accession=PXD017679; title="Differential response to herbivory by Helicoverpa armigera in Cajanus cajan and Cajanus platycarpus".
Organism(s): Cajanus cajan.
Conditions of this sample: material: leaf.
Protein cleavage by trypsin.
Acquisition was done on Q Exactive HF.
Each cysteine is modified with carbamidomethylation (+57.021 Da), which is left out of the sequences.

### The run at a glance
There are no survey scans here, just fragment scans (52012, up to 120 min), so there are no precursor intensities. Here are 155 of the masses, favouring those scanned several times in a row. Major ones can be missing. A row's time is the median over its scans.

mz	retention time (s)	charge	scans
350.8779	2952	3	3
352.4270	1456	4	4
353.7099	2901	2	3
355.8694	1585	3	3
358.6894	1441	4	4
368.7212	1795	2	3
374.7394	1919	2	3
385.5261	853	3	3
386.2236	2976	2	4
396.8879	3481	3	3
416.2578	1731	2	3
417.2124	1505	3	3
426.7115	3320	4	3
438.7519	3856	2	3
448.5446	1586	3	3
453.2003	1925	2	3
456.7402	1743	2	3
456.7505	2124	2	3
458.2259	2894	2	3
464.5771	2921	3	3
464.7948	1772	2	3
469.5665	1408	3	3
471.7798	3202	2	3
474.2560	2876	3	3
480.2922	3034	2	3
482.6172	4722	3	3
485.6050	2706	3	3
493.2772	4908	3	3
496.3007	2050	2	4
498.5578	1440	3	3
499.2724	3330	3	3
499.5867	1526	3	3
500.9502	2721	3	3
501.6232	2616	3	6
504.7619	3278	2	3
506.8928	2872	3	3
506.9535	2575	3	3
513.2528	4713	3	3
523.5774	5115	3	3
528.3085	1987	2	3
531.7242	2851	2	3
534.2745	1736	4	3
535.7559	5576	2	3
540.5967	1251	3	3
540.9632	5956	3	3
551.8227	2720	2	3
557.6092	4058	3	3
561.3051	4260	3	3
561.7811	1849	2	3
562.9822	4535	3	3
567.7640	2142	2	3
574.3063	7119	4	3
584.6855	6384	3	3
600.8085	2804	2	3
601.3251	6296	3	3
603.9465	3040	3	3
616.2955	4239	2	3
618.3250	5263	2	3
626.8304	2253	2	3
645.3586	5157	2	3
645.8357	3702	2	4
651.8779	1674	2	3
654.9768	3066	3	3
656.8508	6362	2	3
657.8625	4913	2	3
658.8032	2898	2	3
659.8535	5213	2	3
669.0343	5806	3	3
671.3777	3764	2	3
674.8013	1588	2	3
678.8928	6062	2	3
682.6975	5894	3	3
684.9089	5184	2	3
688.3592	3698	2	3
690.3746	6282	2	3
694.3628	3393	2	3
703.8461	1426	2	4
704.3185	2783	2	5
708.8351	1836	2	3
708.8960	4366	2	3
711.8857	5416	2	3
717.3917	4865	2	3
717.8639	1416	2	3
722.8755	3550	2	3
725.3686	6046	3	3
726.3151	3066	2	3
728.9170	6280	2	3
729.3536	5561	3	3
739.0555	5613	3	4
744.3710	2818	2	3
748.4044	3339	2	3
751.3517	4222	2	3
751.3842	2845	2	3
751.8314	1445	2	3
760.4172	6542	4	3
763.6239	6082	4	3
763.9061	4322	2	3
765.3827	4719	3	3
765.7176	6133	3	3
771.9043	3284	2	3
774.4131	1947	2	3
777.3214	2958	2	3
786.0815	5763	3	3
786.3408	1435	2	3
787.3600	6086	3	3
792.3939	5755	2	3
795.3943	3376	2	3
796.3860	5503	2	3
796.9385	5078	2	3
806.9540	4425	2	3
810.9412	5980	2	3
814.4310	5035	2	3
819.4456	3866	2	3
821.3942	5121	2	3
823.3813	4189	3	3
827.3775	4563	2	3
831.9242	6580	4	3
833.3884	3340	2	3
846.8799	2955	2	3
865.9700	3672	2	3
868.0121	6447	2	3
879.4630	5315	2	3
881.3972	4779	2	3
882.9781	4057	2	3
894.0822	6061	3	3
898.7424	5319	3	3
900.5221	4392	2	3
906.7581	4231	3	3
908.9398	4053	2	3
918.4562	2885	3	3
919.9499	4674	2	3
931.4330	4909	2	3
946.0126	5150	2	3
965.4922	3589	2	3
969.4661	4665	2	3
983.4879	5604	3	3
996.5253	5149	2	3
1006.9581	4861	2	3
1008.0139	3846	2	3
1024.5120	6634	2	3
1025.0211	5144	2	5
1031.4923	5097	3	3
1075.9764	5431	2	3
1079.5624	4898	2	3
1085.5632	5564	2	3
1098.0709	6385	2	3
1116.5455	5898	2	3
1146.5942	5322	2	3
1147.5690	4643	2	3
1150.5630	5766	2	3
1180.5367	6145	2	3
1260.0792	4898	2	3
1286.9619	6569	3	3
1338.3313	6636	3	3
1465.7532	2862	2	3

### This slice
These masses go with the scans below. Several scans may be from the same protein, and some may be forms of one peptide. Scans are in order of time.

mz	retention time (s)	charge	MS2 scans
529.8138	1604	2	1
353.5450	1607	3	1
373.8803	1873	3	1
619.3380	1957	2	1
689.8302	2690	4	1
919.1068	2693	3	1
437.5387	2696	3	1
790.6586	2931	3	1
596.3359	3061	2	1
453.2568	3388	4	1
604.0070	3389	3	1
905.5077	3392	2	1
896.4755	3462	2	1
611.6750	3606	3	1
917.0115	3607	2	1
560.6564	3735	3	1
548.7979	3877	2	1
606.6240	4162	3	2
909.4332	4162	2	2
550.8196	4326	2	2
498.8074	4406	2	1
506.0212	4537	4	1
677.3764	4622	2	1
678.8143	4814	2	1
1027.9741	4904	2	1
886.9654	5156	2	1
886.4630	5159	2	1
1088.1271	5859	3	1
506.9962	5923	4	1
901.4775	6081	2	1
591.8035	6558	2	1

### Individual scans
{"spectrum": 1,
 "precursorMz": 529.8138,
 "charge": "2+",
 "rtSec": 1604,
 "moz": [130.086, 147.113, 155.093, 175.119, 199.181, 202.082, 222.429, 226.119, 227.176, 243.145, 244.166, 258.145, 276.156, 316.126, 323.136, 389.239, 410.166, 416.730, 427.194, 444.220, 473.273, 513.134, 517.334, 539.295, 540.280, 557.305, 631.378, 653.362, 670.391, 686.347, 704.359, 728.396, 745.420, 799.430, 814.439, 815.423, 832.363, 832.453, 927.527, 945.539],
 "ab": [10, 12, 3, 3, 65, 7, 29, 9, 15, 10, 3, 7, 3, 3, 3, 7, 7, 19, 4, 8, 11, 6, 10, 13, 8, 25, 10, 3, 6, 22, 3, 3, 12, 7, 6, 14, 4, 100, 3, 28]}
Peak annotations: y1 at 147.113, y2 at 276.156, y3 at 389.239, y4 at 517.334, y5 at 631.378, y6 at 745.420, y7 at 832.453, y7++ at 416.730, y8 at 945.539, y8++ at 473.273, b2 at 227.176, b6 at 670.391, y1-NH3 at 130.086, y2-H2O at 258.145, y6-NH3 at 728.396, y7-H2O at 814.439, y7-NH3 at 815.423, y8-H2O at 927.527, b6-NH3 at 653.362, a2 at 199.181, int(SN) at 202.082, int(NK) at 243.145, int(SNN) at 316.126, int(SNNK) at 444.220
Proposed peptide: ILSNNKLEK
Confidence in the match: 0.99
Source protein: FAD-binding PCMH-type domain-containing protein (KK1_015303, A0A151SYK3)

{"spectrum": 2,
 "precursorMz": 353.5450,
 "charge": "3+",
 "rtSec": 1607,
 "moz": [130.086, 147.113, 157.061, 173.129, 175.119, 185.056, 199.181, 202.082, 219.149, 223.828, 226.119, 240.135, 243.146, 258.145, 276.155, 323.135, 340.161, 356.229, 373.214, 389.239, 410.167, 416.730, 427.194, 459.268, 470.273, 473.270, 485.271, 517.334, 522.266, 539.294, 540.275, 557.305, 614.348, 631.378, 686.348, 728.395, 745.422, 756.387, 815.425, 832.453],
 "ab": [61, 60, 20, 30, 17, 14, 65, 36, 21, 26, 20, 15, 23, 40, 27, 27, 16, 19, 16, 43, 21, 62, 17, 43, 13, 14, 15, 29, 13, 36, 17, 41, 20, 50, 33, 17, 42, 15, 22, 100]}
Same neutral mass as scan 1, at another charge and at about the same time. Recurring here: that scan's y2, y3, y4, y5, y6, y7, y7++ and y8++.
Peak annotations: y1 at 147.113, y2 at 276.155, y3 at 389.239, y4 at 517.334, y5 at 631.378, y6 at 745.422, y6++ at 373.214, y7 at 832.453, y7++ at 416.730, y8++ at 473.270, y1-NH3 at 130.086, y2-H2O at 258.145, y5-NH3 at 614.348, y6-NH3 at 728.395, y7-NH3 at 815.425, a2 at 199.181, int(SN) at 202.082, int(NK) at 243.146, int(NKL) at 356.229, int(NNKL) at 470.273, int(NKLE) at 485.271
Proposed peptide: ILSNNKLEK
Confidence in the match: 0.99
Source protein: FAD-binding PCMH-type domain-containing protein (KK1_015303, A0A151SYK3)

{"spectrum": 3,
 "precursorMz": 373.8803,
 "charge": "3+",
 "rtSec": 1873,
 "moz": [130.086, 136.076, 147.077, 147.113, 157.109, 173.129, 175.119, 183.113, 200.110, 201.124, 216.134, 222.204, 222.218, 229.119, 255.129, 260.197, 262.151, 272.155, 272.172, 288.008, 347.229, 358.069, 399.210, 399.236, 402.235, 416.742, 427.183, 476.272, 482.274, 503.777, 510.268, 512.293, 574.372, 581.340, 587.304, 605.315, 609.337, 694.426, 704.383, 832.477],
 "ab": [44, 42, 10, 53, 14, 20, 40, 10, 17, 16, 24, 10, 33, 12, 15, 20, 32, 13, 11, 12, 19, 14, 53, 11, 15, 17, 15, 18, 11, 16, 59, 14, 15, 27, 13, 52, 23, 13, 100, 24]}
Peak annotations: y1 at 147.113, y2 at 260.197, y3 at 347.229, y4 at 476.272, y5 at 605.315, y6 at 704.383, y7 at 832.477, y7++ at 416.742, y9++ at 503.777, b2 at 201.124, y1-NH3 at 130.086, y5-H2O at 587.304, b2-H2O at 183.113, a2 at 173.129, int(SK) at 216.134, int(VE) at 229.119, int(SSKV) at 402.235
Proposed peptide: ISSKVEESIK
Confidence in the match: 0.99
Source protein: Calvin cycle protein CP12 (KK1_001285, A0A151SJT4)

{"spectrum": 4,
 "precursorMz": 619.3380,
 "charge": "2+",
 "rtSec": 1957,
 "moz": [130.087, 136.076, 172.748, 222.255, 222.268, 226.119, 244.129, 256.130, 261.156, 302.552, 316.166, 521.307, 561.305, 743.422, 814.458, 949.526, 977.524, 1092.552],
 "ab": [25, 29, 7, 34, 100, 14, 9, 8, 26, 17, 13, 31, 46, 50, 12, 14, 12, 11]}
Peak annotations: y2 at 261.156, b6 at 743.422, b7 at 814.458, b8 at 977.524, y1-NH3 at 130.087, y2-NH3 at 244.129, y9-NH3 at 1092.552, a8 at 949.526, immonium Y at 136.076
Proposed peptide: KRFPVDAYNK
Confidence in the match: 0.90
Source protein: FAD-binding PCMH-type domain-containing protein (KK1_015303, A0A151SYK3)

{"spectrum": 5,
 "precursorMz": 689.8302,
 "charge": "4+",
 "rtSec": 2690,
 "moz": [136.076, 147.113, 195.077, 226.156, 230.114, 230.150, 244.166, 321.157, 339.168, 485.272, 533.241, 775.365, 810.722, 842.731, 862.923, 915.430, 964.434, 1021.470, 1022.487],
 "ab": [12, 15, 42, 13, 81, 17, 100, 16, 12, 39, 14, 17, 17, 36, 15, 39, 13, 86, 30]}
Peak annotations: y1 at 147.113, y2 at 244.166, y4 at 533.241, y6 at 775.365, y15++ at 915.430, y17++ at 1021.470, y22+++ at 842.731, b2 at 230.114, y2-H2O at 226.156, y16-NH3++ at 964.434, int(TK) at 230.150, int(PGTTK) at 485.272, immonium Y at 136.076
Proposed peptide: TQPGTTKPDEGDRHPYSIIECEPK with an M+1 precursor
Confidence in the match: 0.90
Source protein: Basic leucine zipper and W2 domain-containing protein 2 (KK1_018759, A0A151TAU7)

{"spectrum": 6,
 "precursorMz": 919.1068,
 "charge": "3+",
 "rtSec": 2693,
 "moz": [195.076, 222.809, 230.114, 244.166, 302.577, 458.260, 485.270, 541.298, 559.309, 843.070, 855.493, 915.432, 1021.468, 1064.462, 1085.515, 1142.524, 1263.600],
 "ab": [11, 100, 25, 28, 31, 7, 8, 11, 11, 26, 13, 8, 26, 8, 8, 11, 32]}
Peak annotations: y2 at 244.166, y15++ at 915.432, y17++ at 1021.468, y18++ at 1085.515, y22++ at 1263.600, b2 at 230.114, int(PGTTK) at 485.270
Proposed peptide: TQPGTTKPDEGDRHPYSIIECEPK
Confidence in the match: 0.60
Source protein: Basic leucine zipper and W2 domain-containing protein 2 (KK1_018759, A0A151TAU7), if the peptide is right

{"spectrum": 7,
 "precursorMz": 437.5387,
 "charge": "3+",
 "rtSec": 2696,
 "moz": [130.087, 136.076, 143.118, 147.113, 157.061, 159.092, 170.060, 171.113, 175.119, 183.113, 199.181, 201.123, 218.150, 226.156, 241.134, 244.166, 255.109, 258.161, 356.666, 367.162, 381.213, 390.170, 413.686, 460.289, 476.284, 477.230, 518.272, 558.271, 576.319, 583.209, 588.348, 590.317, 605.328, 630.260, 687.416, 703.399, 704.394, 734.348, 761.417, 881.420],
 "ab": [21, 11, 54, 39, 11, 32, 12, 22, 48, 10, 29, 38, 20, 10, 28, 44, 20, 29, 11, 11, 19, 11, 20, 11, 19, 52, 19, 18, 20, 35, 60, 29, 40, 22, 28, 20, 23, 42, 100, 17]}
Peak annotations: y1 at 147.113, y3 at 381.213, y4 at 518.272, y6 at 734.348, y7 at 881.420, y1-NH3 at 130.087
Proposed peptide: SNEVFSEHFSK
Confidence in the match: 0.90
Source protein: Basic leucine zipper and W2 domain-containing protein 2 (KK1_018759, A0A151TAU7)

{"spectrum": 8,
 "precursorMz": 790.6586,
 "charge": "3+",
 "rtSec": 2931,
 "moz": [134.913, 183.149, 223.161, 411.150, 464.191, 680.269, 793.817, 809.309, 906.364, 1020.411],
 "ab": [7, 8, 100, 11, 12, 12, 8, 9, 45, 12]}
Peak annotations: y3 at 464.191, y5 at 680.269, y6 at 809.309, y7 at 906.364, y8 at 1020.411, y12++ at 793.817, b4-NH3 at 411.150
Proposed peptide: QSDPLENYCKDNPETDECR
Confidence in the match: 0.90
Source protein: Calvin cycle protein CP12 (KK1_001285, A0A151SJT4)

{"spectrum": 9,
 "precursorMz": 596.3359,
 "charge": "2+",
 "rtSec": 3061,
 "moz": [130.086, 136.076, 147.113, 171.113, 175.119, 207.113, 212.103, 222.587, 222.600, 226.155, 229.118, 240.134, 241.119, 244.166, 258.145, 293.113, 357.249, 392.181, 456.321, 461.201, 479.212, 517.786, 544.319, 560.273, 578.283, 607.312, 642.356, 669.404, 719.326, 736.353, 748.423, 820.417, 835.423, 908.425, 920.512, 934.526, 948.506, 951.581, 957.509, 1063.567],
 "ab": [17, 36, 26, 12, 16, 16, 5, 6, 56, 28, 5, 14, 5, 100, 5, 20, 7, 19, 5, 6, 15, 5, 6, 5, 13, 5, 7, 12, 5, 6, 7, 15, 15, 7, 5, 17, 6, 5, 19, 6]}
Peak annotations: y1 at 147.113, y2 at 244.166, y3 at 357.249, y4 at 456.321, y6 at 748.423, y8 at 934.526, y9 at 1063.567, b2 at 258.145, b5 at 607.312, b6 at 736.353, b7 at 835.423, b8 at 948.506, y1-NH3 at 130.086, y2-H2O at 226.155, b2-H2O at 240.134, b2-NH3 at 241.119, b6-NH3 at 719.326, a8 at 920.512, int(EV) at 229.118, int(YE) at 293.113, int(VYE) at 392.181, int(ESVY) at 479.212, immonium Y at 136.076
Proposed peptide: KESVYEVLPK
Confidence in the match: 0.99
Source protein: Uncharacterized protein At5g01610 family (KK1_043247, A0A151QZG6)

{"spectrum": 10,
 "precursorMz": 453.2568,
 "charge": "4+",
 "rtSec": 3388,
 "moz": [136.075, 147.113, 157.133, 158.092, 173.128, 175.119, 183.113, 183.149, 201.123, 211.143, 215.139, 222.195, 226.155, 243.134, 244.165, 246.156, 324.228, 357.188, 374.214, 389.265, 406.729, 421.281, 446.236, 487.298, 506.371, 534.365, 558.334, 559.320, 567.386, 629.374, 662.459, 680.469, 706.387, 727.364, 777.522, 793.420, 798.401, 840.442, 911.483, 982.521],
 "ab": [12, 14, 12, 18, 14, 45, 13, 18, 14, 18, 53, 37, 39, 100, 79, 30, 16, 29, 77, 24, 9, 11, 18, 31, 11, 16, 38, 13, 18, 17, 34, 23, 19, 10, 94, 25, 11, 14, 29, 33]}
Peak annotations: y1 at 175.119, y2 at 246.156, y3 at 374.214, y4 at 487.298, y5 at 558.334, y6 at 629.374, b2 at 243.134, y1-NH3 at 158.092, y3-NH3 at 357.188, a2 at 215.139, int(PKDKEE) at 727.364
Proposed peptide: IEVPKDKEELAALQAR
Confidence in the match: 0.90
Source protein: FAD-binding PCMH-type domain-containing protein (KK1_015303, A0A151SYK3)
Further peaks fit a co-eluting peptide: KPLLPLPK [z=2] - y1 at 147.113, b2 at 226.155, y2 at 244.165, y5 at 567.386, b6 at 662.459, y6 at 680.469, y7 at 777.522

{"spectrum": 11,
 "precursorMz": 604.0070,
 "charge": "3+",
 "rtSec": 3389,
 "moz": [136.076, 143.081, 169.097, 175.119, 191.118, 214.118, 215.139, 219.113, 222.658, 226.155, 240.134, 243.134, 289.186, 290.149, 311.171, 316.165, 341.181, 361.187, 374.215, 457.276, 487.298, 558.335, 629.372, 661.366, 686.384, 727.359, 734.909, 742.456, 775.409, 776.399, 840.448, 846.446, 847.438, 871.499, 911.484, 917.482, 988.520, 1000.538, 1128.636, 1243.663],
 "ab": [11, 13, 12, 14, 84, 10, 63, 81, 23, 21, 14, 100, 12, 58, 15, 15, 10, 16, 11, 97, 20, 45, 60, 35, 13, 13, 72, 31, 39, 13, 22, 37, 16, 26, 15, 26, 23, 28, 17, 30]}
Same neutral mass as scan 10, in a different charge state and at about the same time. Shared peaks include scan 10's b2, y1, y3, y4, y5 and y6.
Peak annotations: y1 at 175.119, y3 at 374.215, y4 at 487.298, y5 at 558.335, y6 at 629.372, y7 at 742.456, y8 at 871.499, y9 at 1000.538, y10 at 1128.636, y11 at 1243.663, y12++ at 686.384, y13++ at 734.909, b2 at 243.134, y15-NH3++ at 840.448, a2 at 215.139, int(AA) at 143.081, int(PK) at 226.155, int(PKD) at 341.181, int(PKDKEE) at 727.359
Proposed peptide: IEVPKDKEELAALQAR
Confidence in the match: 0.99
Source protein: FAD-binding PCMH-type domain-containing protein (KK1_015303, A0A151SYK3)

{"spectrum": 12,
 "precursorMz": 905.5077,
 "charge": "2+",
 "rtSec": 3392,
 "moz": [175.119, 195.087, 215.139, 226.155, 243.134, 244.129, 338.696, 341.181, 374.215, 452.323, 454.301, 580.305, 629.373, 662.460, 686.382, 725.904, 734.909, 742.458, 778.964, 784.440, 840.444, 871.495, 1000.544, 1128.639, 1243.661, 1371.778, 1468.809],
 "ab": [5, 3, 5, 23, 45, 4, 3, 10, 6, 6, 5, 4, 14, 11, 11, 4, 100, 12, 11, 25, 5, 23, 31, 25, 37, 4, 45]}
Same neutral mass as scan 11, at another charge and at about the same time. The peaks in common include scan 11's y6, y7, y8, y9, y10, y11, y12++ and y13++.
Peak annotations: y1 at 175.119, y3 at 374.215, y6 at 629.373, y7 at 742.458, y8 at 871.495, y9 at 1000.544, y10 at 1128.639, y11 at 1243.661, y12++ at 686.382, y13 at 1468.809, y13++ at 734.909, y14++ at 784.440, b2 at 243.134, y13-H2O++ at 725.904, y15-NH3++ at 840.444, a2 at 215.139, int(PK) at 226.155, int(KD) at 244.129, int(PKD) at 341.181
Proposed peptide: IEVPKDKEELAALQAR
Confidence in the match: 0.99
Source protein: FAD-binding PCMH-type domain-containing protein (KK1_015303, A0A151SYK3)

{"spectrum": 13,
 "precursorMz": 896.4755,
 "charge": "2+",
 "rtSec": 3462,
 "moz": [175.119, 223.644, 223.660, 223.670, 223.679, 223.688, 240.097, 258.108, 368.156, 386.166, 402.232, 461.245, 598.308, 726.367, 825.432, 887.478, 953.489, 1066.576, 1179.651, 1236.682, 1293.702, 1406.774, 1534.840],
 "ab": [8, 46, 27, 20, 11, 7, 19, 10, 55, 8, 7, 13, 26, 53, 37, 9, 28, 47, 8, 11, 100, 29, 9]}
Peak annotations: y1 at 175.119, y5 at 461.245, y6 at 598.308, y9 at 825.432, y10 at 953.489, y12 at 1179.651, y13 at 1236.682, y14 at 1293.702, y15 at 1406.774, y16 at 1534.840, b2 at 258.108, b3 at 386.166, b10 at 1066.576, b2-H2O at 240.097, b3-H2O at 368.156, p-H2O++ at 887.478
Proposed peptide: EQQIGGIIQVGAHGTGAR
Confidence in the match: 0.99
Source protein: FAD-binding PCMH-type domain-containing protein (KK1_015303, A0A151SYK3)

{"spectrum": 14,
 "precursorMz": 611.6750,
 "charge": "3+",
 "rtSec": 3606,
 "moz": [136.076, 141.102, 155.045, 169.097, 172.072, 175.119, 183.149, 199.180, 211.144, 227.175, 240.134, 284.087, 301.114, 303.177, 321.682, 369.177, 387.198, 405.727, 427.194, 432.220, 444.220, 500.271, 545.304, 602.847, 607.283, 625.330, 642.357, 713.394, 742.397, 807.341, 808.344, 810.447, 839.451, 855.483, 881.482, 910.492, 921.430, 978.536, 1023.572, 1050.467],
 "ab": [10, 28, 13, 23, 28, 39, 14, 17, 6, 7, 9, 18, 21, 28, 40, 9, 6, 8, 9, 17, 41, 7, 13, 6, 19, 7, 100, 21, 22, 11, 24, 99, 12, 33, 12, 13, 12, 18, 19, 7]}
Peak annotations: y1 at 175.119, y2 at 303.177, y3 at 432.220, y4 at 545.304, y5 at 642.357, y5++ at 321.682, y6 at 713.394, y7 at 810.447, y7++ at 405.727, y8 at 881.482, y9 at 978.536, b2 at 227.175, b6 at 742.397, b7 at 855.483, b9 at 1023.572, y5-NH3 at 625.330, a2 at 199.180, int(PA-CO) at 141.102, int(PA) at 169.097, int(IP-CO) at 183.149, int(IP) at 211.144, int(APA) at 240.134, int(IEKE) at 500.271
Proposed peptide: LIEKEEIPAPAPIEQR
Confidence in the match: 0.99
Source protein: FAD-binding PCMH-type domain-containing protein (KK1_015303, A0A151SYK3)

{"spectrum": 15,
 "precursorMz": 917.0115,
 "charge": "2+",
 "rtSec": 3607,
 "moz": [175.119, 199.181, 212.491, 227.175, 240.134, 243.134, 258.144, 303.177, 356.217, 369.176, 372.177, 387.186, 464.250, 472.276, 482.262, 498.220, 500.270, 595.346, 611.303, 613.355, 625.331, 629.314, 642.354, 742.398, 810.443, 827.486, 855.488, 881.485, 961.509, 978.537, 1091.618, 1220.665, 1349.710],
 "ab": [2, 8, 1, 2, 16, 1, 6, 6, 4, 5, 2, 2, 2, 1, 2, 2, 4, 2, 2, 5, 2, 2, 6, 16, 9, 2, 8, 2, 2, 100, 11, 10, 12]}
The same neutral mass as scan 14, in a different charge state and at about the same time. Recurring here: that scan's b6, b7, y1, y2, y5, y7, y8 and y9.
Peak annotations: y1 at 175.119, y2 at 303.177, y5 at 642.354, y7 at 810.443, y8 at 881.485, y9 at 978.537, y10 at 1091.618, y11 at 1220.665, y12 at 1349.710, b2 at 227.175, b3 at 356.217, b5 at 613.355, b6 at 742.398, b7 at 855.488, y5-NH3 at 625.331, y9-NH3 at 961.509, b5-H2O at 595.346, a2 at 199.181, a7 at 827.486, int(APA) at 240.134, int(IE) at 243.134, int(EK) at 258.144, int(EKE-H2O) at 369.176, int(EEI) at 372.177, int(EKE) at 387.186, int(IEKE) at 500.270
Proposed peptide: LIEKEEIPAPAPIEQR
Confidence in the match: 0.99
Source protein: FAD-binding PCMH-type domain-containing protein (KK1_015303, A0A151SYK3)

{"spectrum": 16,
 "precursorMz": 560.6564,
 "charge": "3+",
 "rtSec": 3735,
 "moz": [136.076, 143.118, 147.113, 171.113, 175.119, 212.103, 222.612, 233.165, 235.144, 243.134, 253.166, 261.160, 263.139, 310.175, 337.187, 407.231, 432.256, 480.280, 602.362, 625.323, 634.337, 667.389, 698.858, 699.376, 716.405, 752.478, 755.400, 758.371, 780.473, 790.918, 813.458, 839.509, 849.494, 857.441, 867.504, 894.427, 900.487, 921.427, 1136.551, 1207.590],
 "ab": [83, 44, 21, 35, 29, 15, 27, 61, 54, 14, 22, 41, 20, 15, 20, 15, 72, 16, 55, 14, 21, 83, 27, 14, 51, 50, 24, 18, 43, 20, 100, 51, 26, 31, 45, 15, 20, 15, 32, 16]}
Peak annotations: y1 at 175.119, y4 at 432.256, y6 at 602.362, y7 at 716.405, y8 at 813.458, y8++ at 407.231, y9 at 900.487, b7 at 667.389, b8 at 780.473, b9 at 867.504, y7-NH3 at 699.376, b2-NH3 at 253.166, b9-H2O at 849.494, a8 at 752.478, a9 at 839.509, int(GL-CO) at 143.118, int(GL) at 171.113, int(PN) at 212.103
Proposed peptide: IRPVGSGLSPNGIGLSR
Confidence in the match: 0.90
Source protein: FAD-binding PCMH-type domain-containing protein (KK1_015303, A0A151SYK3)

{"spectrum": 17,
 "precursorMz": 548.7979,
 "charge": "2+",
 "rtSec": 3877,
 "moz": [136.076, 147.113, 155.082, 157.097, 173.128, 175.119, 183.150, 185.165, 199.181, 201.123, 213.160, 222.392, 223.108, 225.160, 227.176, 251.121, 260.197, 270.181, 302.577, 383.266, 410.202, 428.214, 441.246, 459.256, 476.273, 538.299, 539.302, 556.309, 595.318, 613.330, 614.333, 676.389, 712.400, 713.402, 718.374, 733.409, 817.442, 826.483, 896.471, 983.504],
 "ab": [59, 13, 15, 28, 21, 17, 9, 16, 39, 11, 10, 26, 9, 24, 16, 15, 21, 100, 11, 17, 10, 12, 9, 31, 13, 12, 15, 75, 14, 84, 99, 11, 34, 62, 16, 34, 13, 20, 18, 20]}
Peak annotations: y1 at 147.113, y2 at 260.197, y4 at 476.273, y6 at 676.389, y7 at 733.409, y8 at 896.471, y9 at 983.504, b2 at 201.123, a2 at 173.128, immonium Y at 136.076
Proposed peptide: LSYGSITDLK
Confidence in the match: 0.99
Source protein: Uncharacterized protein At5g01610 family (KK1_043247, A0A151QZG6)
Further peaks fit a co-eluting peptide: GVLLVGPPGTGK [z=2] - b2 at 157.097, b3 at 270.181, b4 at 383.266, y5 at 459.256, y6 at 556.309, y7 at 613.330, y8 at 712.400

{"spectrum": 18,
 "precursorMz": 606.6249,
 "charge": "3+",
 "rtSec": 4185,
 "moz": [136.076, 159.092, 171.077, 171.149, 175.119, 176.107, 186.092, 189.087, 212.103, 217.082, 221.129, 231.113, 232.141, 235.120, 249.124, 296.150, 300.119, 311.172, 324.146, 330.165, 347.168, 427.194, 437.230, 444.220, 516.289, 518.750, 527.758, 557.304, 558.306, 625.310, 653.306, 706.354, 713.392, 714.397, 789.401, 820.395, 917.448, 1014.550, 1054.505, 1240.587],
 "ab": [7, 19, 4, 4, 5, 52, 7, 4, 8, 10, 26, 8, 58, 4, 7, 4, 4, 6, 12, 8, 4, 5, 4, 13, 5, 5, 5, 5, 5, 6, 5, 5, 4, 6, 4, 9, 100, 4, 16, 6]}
Peak annotations: y1 at 175.119, y2 at 232.141, y3 at 347.168, y4 at 444.220, y6 at 706.354, y7 at 820.395, y8 at 917.448, y9 at 1054.505, y9++ at 527.758, y10 at 1240.587, b2 at 249.124, y4-NH3 at 427.194, y9-H2O++ at 518.750, b2-H2O at 231.113, a2 at 221.129, int(TS-H2O) at 171.077, int(TS) at 189.087, int(PN) at 212.103, int(SE) at 217.082, int(HP) at 235.120, int(WH-CO) at 296.150, int(PNV) at 311.172, int(WH) at 324.146, int(SEI) at 330.165, int(IWH) at 437.230, immonium Y at 136.076, immonium W at 159.092
Proposed peptide: FTSEIWHPNVYPDGR
Confidence in the match: 0.99
Source protein: E2 ubiquitin-conjugating enzyme (KK1_021821, A0A151TMC4)

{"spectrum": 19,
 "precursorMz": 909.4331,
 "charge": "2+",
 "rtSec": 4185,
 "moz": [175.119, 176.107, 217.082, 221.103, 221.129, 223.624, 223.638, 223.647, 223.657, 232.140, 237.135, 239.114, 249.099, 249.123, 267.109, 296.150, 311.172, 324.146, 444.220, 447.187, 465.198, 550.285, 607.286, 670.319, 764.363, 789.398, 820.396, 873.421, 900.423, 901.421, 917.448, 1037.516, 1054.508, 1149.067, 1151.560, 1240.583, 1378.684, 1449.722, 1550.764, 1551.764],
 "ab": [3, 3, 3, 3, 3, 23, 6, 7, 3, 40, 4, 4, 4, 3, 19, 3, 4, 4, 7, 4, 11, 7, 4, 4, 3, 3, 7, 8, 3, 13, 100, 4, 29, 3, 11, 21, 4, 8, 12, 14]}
Same neutral mass as scan 18, at another charge and at about the same time. Shared peaks include that scan's b2, y1, y2, y4, y7, y8, y9 and y10.
Peak annotations: y1 at 175.119, y2 at 232.140, y4 at 444.220, y5 at 607.286, y7 at 820.396, y8 at 917.448, y9 at 1054.508, y10 at 1240.583, b2 at 249.123, b4 at 465.198, b6 at 764.363, b7 at 901.421, b4-H2O at 447.187, a2 at 221.129, a7 at 873.421, p-H2O++ at 900.423, int(SE) at 217.082, int(WH-CO) at 296.150, int(PNV) at 311.172, int(WH) at 324.146
Proposed peptide: FTSEIWHPNVYPDGR
Confidence in the match: 0.99
Source protein: E2 ubiquitin-conjugating enzyme (KK1_021821, A0A151TMC4)

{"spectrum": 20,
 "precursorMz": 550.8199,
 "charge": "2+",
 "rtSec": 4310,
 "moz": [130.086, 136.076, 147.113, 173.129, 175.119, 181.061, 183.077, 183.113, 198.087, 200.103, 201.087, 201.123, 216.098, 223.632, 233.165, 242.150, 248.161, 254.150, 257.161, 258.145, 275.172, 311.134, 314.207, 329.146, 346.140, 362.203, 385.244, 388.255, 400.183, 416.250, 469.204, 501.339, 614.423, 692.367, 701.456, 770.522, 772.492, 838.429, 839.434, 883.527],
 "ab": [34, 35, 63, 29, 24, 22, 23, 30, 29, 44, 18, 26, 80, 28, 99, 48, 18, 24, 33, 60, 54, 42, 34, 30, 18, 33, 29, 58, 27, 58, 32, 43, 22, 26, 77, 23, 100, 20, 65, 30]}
Peak annotations: y1 at 147.113, y2 at 275.172, y3 at 388.255, y4 at 501.339, y5 at 614.423, y6 at 701.456, y7 at 772.492, b2 at 201.087, b3 at 329.146, b4 at 400.183, y1-NH3 at 130.086, y2-H2O at 257.161, y2-NH3 at 258.145, y8-NH3 at 883.527, b2-H2O at 183.077, b3-H2O at 311.134, b5-H2O at 469.204, int(SL-CO) at 173.129, int(SL-H2O) at 183.113, int(SQ-H2O) at 198.087, int(QA) at 200.103, int(SL) at 201.123, int(SQ) at 216.098, int(LQ) at 242.150, int(SLL) at 314.207, int(ASLL) at 385.244
Proposed peptide: [Acetyl]-ASQASLLLQK
Confidence in the match: 0.99
Source protein: E2 ubiquitin-conjugating enzyme (KK1_021821, A0A151TMC4)

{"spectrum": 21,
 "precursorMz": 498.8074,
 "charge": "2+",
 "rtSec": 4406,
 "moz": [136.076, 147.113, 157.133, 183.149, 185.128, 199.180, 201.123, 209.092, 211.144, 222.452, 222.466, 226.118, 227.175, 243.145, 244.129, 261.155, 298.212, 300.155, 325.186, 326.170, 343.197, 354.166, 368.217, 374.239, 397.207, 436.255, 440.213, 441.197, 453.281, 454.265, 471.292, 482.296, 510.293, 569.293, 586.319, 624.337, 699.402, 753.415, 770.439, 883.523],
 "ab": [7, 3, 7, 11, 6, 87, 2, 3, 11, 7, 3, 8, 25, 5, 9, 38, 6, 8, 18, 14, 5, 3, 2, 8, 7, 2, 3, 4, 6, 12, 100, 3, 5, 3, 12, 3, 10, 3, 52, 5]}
Peak annotations: y1 at 147.113, y2 at 261.155, y3 at 374.239, y4 at 471.292, y5 at 586.319, y6 at 699.402, y7 at 770.439, y8 at 883.523, b2 at 227.175, b3 at 298.212, y2-H2O at 243.145, y2-NH3 at 244.129, y4-H2O at 453.281, y4-NH3 at 454.265, y5-NH3 at 569.293, y7-NH3 at 753.415, a2 at 199.180, int(IA-CO) at 157.133, int(PL-CO) at 183.149, int(IA) at 185.128, int(PL) at 211.144, int(ALD) at 300.155, int(PLN) at 325.186, int(LDP) at 326.170, int(ALDP) at 397.207, int(DPLN) at 440.213
Proposed peptide: LIALDPLNK
Confidence in the match: 0.99
Source protein: FAD-binding PCMH-type domain-containing protein (KK1_015303, A0A151SYK3)

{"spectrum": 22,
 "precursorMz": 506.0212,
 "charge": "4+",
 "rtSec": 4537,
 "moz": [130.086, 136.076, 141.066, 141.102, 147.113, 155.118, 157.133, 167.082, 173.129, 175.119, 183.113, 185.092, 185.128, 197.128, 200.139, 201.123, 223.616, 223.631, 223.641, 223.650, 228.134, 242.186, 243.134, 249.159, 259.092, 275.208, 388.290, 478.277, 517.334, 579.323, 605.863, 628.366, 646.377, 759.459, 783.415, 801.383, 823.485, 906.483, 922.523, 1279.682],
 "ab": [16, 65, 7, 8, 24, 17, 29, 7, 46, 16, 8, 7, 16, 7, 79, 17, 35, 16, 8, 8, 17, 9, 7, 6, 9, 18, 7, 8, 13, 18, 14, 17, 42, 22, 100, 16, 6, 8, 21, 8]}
Peak annotations: y1 at 147.113, y2 at 275.208, y3 at 388.290, y4 at 517.334, y5 at 646.377, y6 at 759.459, y7 at 922.523, y10 at 1279.682, b2 at 185.128, y1-NH3 at 130.086, y5-H2O at 628.366, a2 at 157.133, immonium Y at 136.076
Proposed peptide: LANPSMKDLEYIEELKK
Confidence in the match: 0.99
Source protein: FAD-binding PCMH-type domain-containing protein (KK1_015303, A0A151SYK3)

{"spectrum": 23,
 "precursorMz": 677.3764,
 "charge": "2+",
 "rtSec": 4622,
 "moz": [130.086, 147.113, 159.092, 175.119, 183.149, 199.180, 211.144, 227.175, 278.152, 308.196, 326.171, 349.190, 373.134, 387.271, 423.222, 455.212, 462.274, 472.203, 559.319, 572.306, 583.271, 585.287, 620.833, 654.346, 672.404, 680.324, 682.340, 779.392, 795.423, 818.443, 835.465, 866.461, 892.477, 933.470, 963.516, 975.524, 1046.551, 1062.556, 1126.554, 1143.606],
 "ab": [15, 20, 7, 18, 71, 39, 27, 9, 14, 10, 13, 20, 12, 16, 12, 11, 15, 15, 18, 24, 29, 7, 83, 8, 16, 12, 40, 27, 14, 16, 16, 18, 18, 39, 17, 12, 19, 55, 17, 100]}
Peak annotations: y1 at 147.113, y2 at 278.152, y3 at 349.190, y4 at 462.274, y7 at 818.443, y8 at 933.470, y9 at 1046.551, y10 at 1143.606, y10++ at 572.306, y11++ at 620.833, b2 at 211.144, b3 at 308.196, b8 at 892.477, y1-NH3 at 130.086, a2 at 183.149, int(PID) at 326.171, int(DEQ) at 373.134, int(PPID) at 423.222, int(PIDE) at 455.212, int(DEQV) at 472.203, int(PIDEQ) at 583.271, int(PPIDEQ) at 680.324, int(PIDEQV) at 682.340
Proposed peptide: LPPIDEQVIAMK
Confidence in the match: 0.99
Source protein: FAD-binding PCMH-type domain-containing protein (KK1_015303, A0A151SYK3)

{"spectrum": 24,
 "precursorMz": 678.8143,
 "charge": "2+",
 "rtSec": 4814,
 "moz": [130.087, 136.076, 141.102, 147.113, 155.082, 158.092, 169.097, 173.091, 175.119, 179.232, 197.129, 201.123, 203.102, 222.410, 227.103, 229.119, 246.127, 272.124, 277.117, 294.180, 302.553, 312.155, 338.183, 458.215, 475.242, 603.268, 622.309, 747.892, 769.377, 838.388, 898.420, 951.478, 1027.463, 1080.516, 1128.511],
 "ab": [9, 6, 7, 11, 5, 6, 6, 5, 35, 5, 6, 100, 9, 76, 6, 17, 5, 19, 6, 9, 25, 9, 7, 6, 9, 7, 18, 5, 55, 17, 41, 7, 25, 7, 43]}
Peak annotations: y1 at 175.119, y2 at 338.183, y3 at 475.242, y4 at 622.309, y5 at 769.377, y6 at 898.420, y7 at 1027.463, y8 at 1128.511, b2 at 229.119, y1-NH3 at 158.092, y3-NH3 at 458.215, b3-H2O at 312.155, a2 at 201.123, int(EF) at 277.117, immonium Y at 136.076
Proposed peptide: DITEEFFHYR
Confidence in the match: 0.99
Source protein: FAD-binding PCMH-type domain-containing protein (KK1_015303, A0A151SYK3)

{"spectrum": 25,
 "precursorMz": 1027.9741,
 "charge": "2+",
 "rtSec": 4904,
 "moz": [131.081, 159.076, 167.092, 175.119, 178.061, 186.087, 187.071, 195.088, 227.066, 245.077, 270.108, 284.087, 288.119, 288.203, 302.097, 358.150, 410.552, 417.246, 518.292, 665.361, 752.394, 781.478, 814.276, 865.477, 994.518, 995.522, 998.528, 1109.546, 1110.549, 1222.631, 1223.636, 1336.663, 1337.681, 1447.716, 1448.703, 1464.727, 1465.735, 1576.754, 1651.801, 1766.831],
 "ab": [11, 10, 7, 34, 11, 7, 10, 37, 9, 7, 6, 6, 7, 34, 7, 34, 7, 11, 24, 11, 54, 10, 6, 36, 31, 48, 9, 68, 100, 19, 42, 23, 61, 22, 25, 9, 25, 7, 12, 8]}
Peak annotations: y1 at 175.119, y2 at 288.203, y3 at 417.246, y4 at 518.292, y5 at 665.361, y6 at 752.394, y7 at 865.477, y8 at 994.518, y9 at 1109.546, y10 at 1222.631, y11 at 1336.663, y12 at 1464.727, b2 at 159.076, b3 at 288.119, y12-NH3 at 1447.716, y13-NH3 at 1576.754, b3-H2O at 270.108, a2 at 131.081, int(GE) at 187.071, int(ED-H2O) at 227.066, int(ED) at 245.077, int(EDG-H2O) at 284.087, int(EDG) at 302.097, y8 isotope at 995.522, y9 isotope at 1110.549, y10 isotope at 1223.636, y12 isotope at 1465.735
Proposed peptide: SAEDGEQNIDELSFTELR with an M+2 precursor
Confidence in the match: 0.99
Source protein: FAD-binding PCMH-type domain-containing protein (KK1_015303, A0A151SYK3)

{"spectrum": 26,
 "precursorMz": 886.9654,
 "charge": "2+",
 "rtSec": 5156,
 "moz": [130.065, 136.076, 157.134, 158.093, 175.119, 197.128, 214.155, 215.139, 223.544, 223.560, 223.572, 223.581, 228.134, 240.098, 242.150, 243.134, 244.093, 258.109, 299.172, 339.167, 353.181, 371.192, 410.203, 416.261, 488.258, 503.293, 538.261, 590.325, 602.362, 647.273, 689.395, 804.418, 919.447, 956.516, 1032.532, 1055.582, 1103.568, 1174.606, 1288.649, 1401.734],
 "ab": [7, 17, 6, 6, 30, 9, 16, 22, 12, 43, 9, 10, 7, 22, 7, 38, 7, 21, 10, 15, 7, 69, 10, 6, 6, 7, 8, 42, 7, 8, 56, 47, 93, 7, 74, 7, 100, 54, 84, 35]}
Peak annotations: y1 at 175.119, y3 at 416.261, y4 at 503.293, y5 at 590.325, y6 at 689.395, y7 at 804.418, y8 at 919.447, y9 at 1032.532, y10 at 1103.568, y11 at 1174.606, y12 at 1288.649, y13 at 1401.734, b2 at 243.134, b3 at 371.192, y1-NH3 at 158.093, b3-H2O at 353.181, a2 at 215.139, int(QL-CO) at 214.155, int(LN) at 228.134, int(EQ-H2O) at 240.098, int(QL) at 242.150, int(EQ) at 258.109, int(LNA) at 299.172
Proposed peptide: IEQLNAAIDDVSSQLR with an M+1 precursor
Confidence in the match: 0.99
Source protein: Localized to the inner membrane of the chloroplast (KK1_019488, A0A151TD03)

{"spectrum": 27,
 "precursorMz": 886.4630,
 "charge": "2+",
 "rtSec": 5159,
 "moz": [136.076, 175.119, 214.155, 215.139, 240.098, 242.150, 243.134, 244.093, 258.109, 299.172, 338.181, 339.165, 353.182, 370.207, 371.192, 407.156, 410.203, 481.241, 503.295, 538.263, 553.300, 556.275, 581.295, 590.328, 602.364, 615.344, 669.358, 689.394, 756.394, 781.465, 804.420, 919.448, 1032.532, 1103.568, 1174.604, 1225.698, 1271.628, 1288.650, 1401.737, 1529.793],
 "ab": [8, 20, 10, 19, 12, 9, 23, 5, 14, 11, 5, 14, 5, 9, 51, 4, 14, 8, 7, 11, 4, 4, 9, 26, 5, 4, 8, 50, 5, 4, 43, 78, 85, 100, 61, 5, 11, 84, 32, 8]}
Peak annotations: y1 at 175.119, y4 at 503.295, y5 at 590.328, y6 at 689.394, y7 at 804.420, y8 at 919.448, y9 at 1032.532, y10 at 1103.568, y11 at 1174.604, y12 at 1288.650, y13 at 1401.737, y14 at 1529.793, b2 at 243.134, b3 at 371.192, b6 at 669.358, y12-NH3 at 1271.628, y14-H2O++ at 756.394, b3-H2O at 353.182, b5-NH3 at 581.295, a2 at 215.139, int(QL-CO) at 214.155, int(EQ-H2O) at 240.098, int(QL) at 242.150, int(EQ) at 258.109, int(LNA) at 299.172, int(LNAA) at 370.207
Proposed peptide: IEQLNAAIDDVSSQLR
Confidence in the match: 0.99
Source protein: Localized to the inner membrane of the chloroplast (KK1_019488, A0A151TD03)

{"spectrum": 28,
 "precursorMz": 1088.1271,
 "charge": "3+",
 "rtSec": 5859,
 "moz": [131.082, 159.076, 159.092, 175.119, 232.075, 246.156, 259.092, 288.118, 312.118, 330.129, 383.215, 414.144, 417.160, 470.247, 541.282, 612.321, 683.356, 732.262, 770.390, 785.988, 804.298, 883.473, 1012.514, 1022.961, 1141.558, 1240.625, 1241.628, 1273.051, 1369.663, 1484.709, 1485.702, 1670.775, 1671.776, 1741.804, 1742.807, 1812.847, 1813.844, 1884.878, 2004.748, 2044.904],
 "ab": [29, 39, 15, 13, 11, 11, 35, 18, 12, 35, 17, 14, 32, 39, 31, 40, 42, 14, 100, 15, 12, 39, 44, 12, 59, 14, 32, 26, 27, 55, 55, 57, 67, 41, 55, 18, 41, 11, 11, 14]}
Peak annotations: y1 at 175.119, y2 at 246.156, y3 at 383.215, y4 at 470.247, y5 at 541.282, y6 at 612.321, y7 at 683.356, y8 at 770.390, y9 at 883.473, y10 at 1012.514, y11 at 1141.558, y12 at 1240.625, y13 at 1369.663, y15 at 1670.775, y16 at 1741.804, y17 at 1812.847, b2 at 159.076, b3 at 288.118, b4 at 417.160, b20-H2O at 2004.748, a2 at 131.082, int(AC) at 232.075, int(EE) at 259.092, int(AEE-H2O) at 312.118, int(AEE) at 330.129, immonium W at 159.092, y15 isotope at 1671.776, y16 isotope at 1742.807
Proposed peptide: SAEEACAGGADAECAAAWDEVEELSAAASHAR
Confidence in the match: 0.99
Source protein: Calvin cycle protein CP12 (KK1_001285, A0A151SJT4)

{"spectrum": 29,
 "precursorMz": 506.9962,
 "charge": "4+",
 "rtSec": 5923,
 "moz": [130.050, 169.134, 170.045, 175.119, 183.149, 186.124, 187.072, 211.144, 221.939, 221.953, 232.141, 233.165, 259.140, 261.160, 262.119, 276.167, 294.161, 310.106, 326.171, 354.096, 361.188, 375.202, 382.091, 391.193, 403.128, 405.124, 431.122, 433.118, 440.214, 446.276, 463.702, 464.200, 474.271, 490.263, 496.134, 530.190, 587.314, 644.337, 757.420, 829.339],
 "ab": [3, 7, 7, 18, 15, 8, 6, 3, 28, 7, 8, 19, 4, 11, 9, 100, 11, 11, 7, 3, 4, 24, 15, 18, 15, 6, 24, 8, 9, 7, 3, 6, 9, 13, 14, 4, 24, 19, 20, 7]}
Peak annotations: none made
Proposed peptide: unidentified

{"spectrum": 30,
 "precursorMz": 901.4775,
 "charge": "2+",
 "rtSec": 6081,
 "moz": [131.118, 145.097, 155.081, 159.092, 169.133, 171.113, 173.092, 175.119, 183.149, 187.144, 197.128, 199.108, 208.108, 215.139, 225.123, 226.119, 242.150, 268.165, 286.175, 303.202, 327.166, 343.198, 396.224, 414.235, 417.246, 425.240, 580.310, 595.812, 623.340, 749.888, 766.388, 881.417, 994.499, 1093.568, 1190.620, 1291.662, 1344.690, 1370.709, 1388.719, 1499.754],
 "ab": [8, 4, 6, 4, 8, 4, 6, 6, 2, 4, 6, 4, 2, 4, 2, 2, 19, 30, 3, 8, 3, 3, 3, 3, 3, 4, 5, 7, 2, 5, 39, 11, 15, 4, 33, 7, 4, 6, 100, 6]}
Peak annotations: y1 at 175.119, y3 at 417.246, y4 at 580.310, y5 at 766.388, y6 at 881.417, y7 at 994.499, y8 at 1093.568, y9 at 1190.620, y9++ at 595.812, y10 at 1291.662, y11 at 1388.719, b2 at 173.092, b3 at 286.175, b4 at 414.235, y11-H2O at 1370.709, y12-NH3 at 1499.754, y12-H2O++ at 749.888, b2-H2O at 155.081, b3-H2O at 268.165, b4-H2O at 396.224, a2 at 145.097, int(PV-CO) at 169.133, int(PT-CO) at 171.113, int(TL-CO) at 187.144, int(PV) at 197.128, int(PT) at 199.108, int(TL) at 215.139, int(QP) at 226.119, int(LQ) at 242.150, int(QPT) at 327.166, int(TLQ) at 343.198, int(PVLD) at 425.240, int(PTPVLD) at 623.340, immonium W at 159.092
Proposed peptide: ATLQPTPVLDWYLER
Confidence in the match: 0.99
Source protein: GPI inositol-deacylase (KK1_024472, A0A151SFM6)

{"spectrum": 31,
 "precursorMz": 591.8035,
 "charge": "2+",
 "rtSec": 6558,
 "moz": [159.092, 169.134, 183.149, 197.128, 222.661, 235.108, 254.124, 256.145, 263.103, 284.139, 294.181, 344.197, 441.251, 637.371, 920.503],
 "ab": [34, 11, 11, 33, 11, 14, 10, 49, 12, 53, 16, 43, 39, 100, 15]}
Peak annotations: y2 at 294.181, y3 at 441.251, y5 at 637.371, y7 at 920.503, b2 at 263.103, a2 at 235.108, int(PV-CO) at 169.134, int(PV) at 197.128, int(PW-CO) at 256.145, int(PW) at 284.139, int(PVF) at 344.197, immonium W at 159.092
Proposed peptide: FDPWPVFFK
Confidence in the match: 0.99
Source protein: ATP synthase 6 kDa subunit, mitochondrial (KK1_013983, A0A151SUW2)

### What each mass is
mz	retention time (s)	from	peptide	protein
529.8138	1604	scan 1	ILSNNKLEK	FAD-binding PCMH-type domain-containing protein (A0A151SYK3)
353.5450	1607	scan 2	ILSNNKLEK	FAD-binding PCMH-type domain-containing protein (A0A151SYK3)
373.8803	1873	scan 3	ISSKVEESIK	Calvin cycle protein CP12 (A0A151SJT4)
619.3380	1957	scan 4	KRFPVDAYNK	FAD-binding PCMH-type domain-containing protein (A0A151SYK3)
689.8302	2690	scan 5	TQPGTTKPDEGDRHPYSIIECEPK with an M+1 precursor	Basic leucine zipper and W2 domain-containing protein 2 (A0A151TAU7)
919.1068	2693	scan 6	TQPGTTKPDEGDRHPYSIIECEPK (uncertain)	Basic leucine zipper and W2 domain-containing protein 2 (A0A151TAU7), if the peptide is right
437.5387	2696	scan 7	SNEVFSEHFSK	Basic leucine zipper and W2 domain-containing protein 2 (A0A151TAU7)
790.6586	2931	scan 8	QSDPLENYCKDNPETDECR	Calvin cycle protein CP12 (A0A151SJT4)
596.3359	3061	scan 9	KESVYEVLPK	Uncharacterized protein At5g01610 family (A0A151QZG6)
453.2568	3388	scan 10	IEVPKDKEELAALQAR	FAD-binding PCMH-type domain-containing protein (A0A151SYK3)
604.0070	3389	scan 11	IEVPKDKEELAALQAR	FAD-binding PCMH-type domain-containing protein (A0A151SYK3)
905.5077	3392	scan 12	IEVPKDKEELAALQAR	FAD-binding PCMH-type domain-containing protein (A0A151SYK3)
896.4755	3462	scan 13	EQQIGGIIQVGAHGTGAR	FAD-binding PCMH-type domain-containing protein (A0A151SYK3)
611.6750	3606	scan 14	LIEKEEIPAPAPIEQR	FAD-binding PCMH-type domain-containing protein (A0A151SYK3)
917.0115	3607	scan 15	LIEKEEIPAPAPIEQR	FAD-binding PCMH-type domain-containing protein (A0A151SYK3)
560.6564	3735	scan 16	IRPVGSGLSPNGIGLSR	FAD-binding PCMH-type domain-containing protein (A0A151SYK3)
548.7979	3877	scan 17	LSYGSITDLK	Uncharacterized protein At5g01610 family (A0A151QZG6)
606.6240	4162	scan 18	FTSEIWHPNVYPDGR	E2 ubiquitin-conjugating enzyme (A0A151TMC4)
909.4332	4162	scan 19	FTSEIWHPNVYPDGR	E2 ubiquitin-conjugating enzyme (A0A151TMC4)
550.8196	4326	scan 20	[Acetyl]-ASQASLLLQK	E2 ubiquitin-conjugating enzyme (A0A151TMC4)
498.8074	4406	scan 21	LIALDPLNK	FAD-binding PCMH-type domain-containing protein (A0A151SYK3)
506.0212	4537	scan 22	LANPSMKDLEYIEELKK	FAD-binding PCMH-type domain-containing protein (A0A151SYK3)
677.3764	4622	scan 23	LPPIDEQVIAMK	FAD-binding PCMH-type domain-containing protein (A0A151SYK3)
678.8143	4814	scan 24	DITEEFFHYR	FAD-binding PCMH-type domain-containing protein (A0A151SYK3)
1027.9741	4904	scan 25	SAEDGEQNIDELSFTELR with an M+2 precursor	FAD-binding PCMH-type domain-containing protein (A0A151SYK3)
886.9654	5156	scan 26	IEQLNAAIDDVSSQLR with an M+1 precursor	Localized to the inner membrane of the chloroplast (A0A151TD03)
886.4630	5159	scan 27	IEQLNAAIDDVSSQLR	Localized to the inner membrane of the chloroplast (A0A151TD03)
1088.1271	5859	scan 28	SAEEACAGGADAECAAAWDEVEELSAAASHAR	Calvin cycle protein CP12 (A0A151SJT4)
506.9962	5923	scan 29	no label	-
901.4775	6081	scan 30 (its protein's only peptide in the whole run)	ATLQPTPVLDWYLER	GPI inositol-deacylase (A0A151SFM6) (rests on one peptide)
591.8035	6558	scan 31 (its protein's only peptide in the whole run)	FDPWPVFFK	ATP synthase 6 kDa subunit, mitochondrial (A0A151SUW2) (rests on one peptide)

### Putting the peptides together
- Scans 1, 2, 4, 10, 11, 12, 13, 14, 15, 16, 21, 22, 23, 24 and 25: 11 peptides of FAD-binding PCMH-type domain-containing protein (KK1_015303, A0A151SYK3). These scans cover residues 124-140, 192-221, 354-371, 374-382, 431-463, 503-512, 532-547, 550-559 and 569-577 of its 585 residues.
- Scans 3, 8 and 28: 3 peptides of Calvin cycle protein CP12 (KK1_001285, A0A151SJT4). These scans cover residues 59-100 and 105-123 of its 127 residues.
- Scans 5 and 7: 2 peptides of Basic leucine zipper and W2 domain-containing protein 2 (KK1_018759, A0A151TAU7). These scans cover residues 89-112 and 237-247 of its 424 residues. Scan 6 may belong here too.
- Scans 9 and 17: 2 peptides of Uncharacterized protein At5g01610 family (KK1_043247, A0A151QZG6). These scans cover residues 27-36 and 85-94 of its 171 residues.
- Scans 18, 19 and 20: 2 peptides of E2 ubiquitin-conjugating enzyme (KK1_021821, A0A151TMC4). These scans cover residues 2-11 and 73-87 of its 166 residues.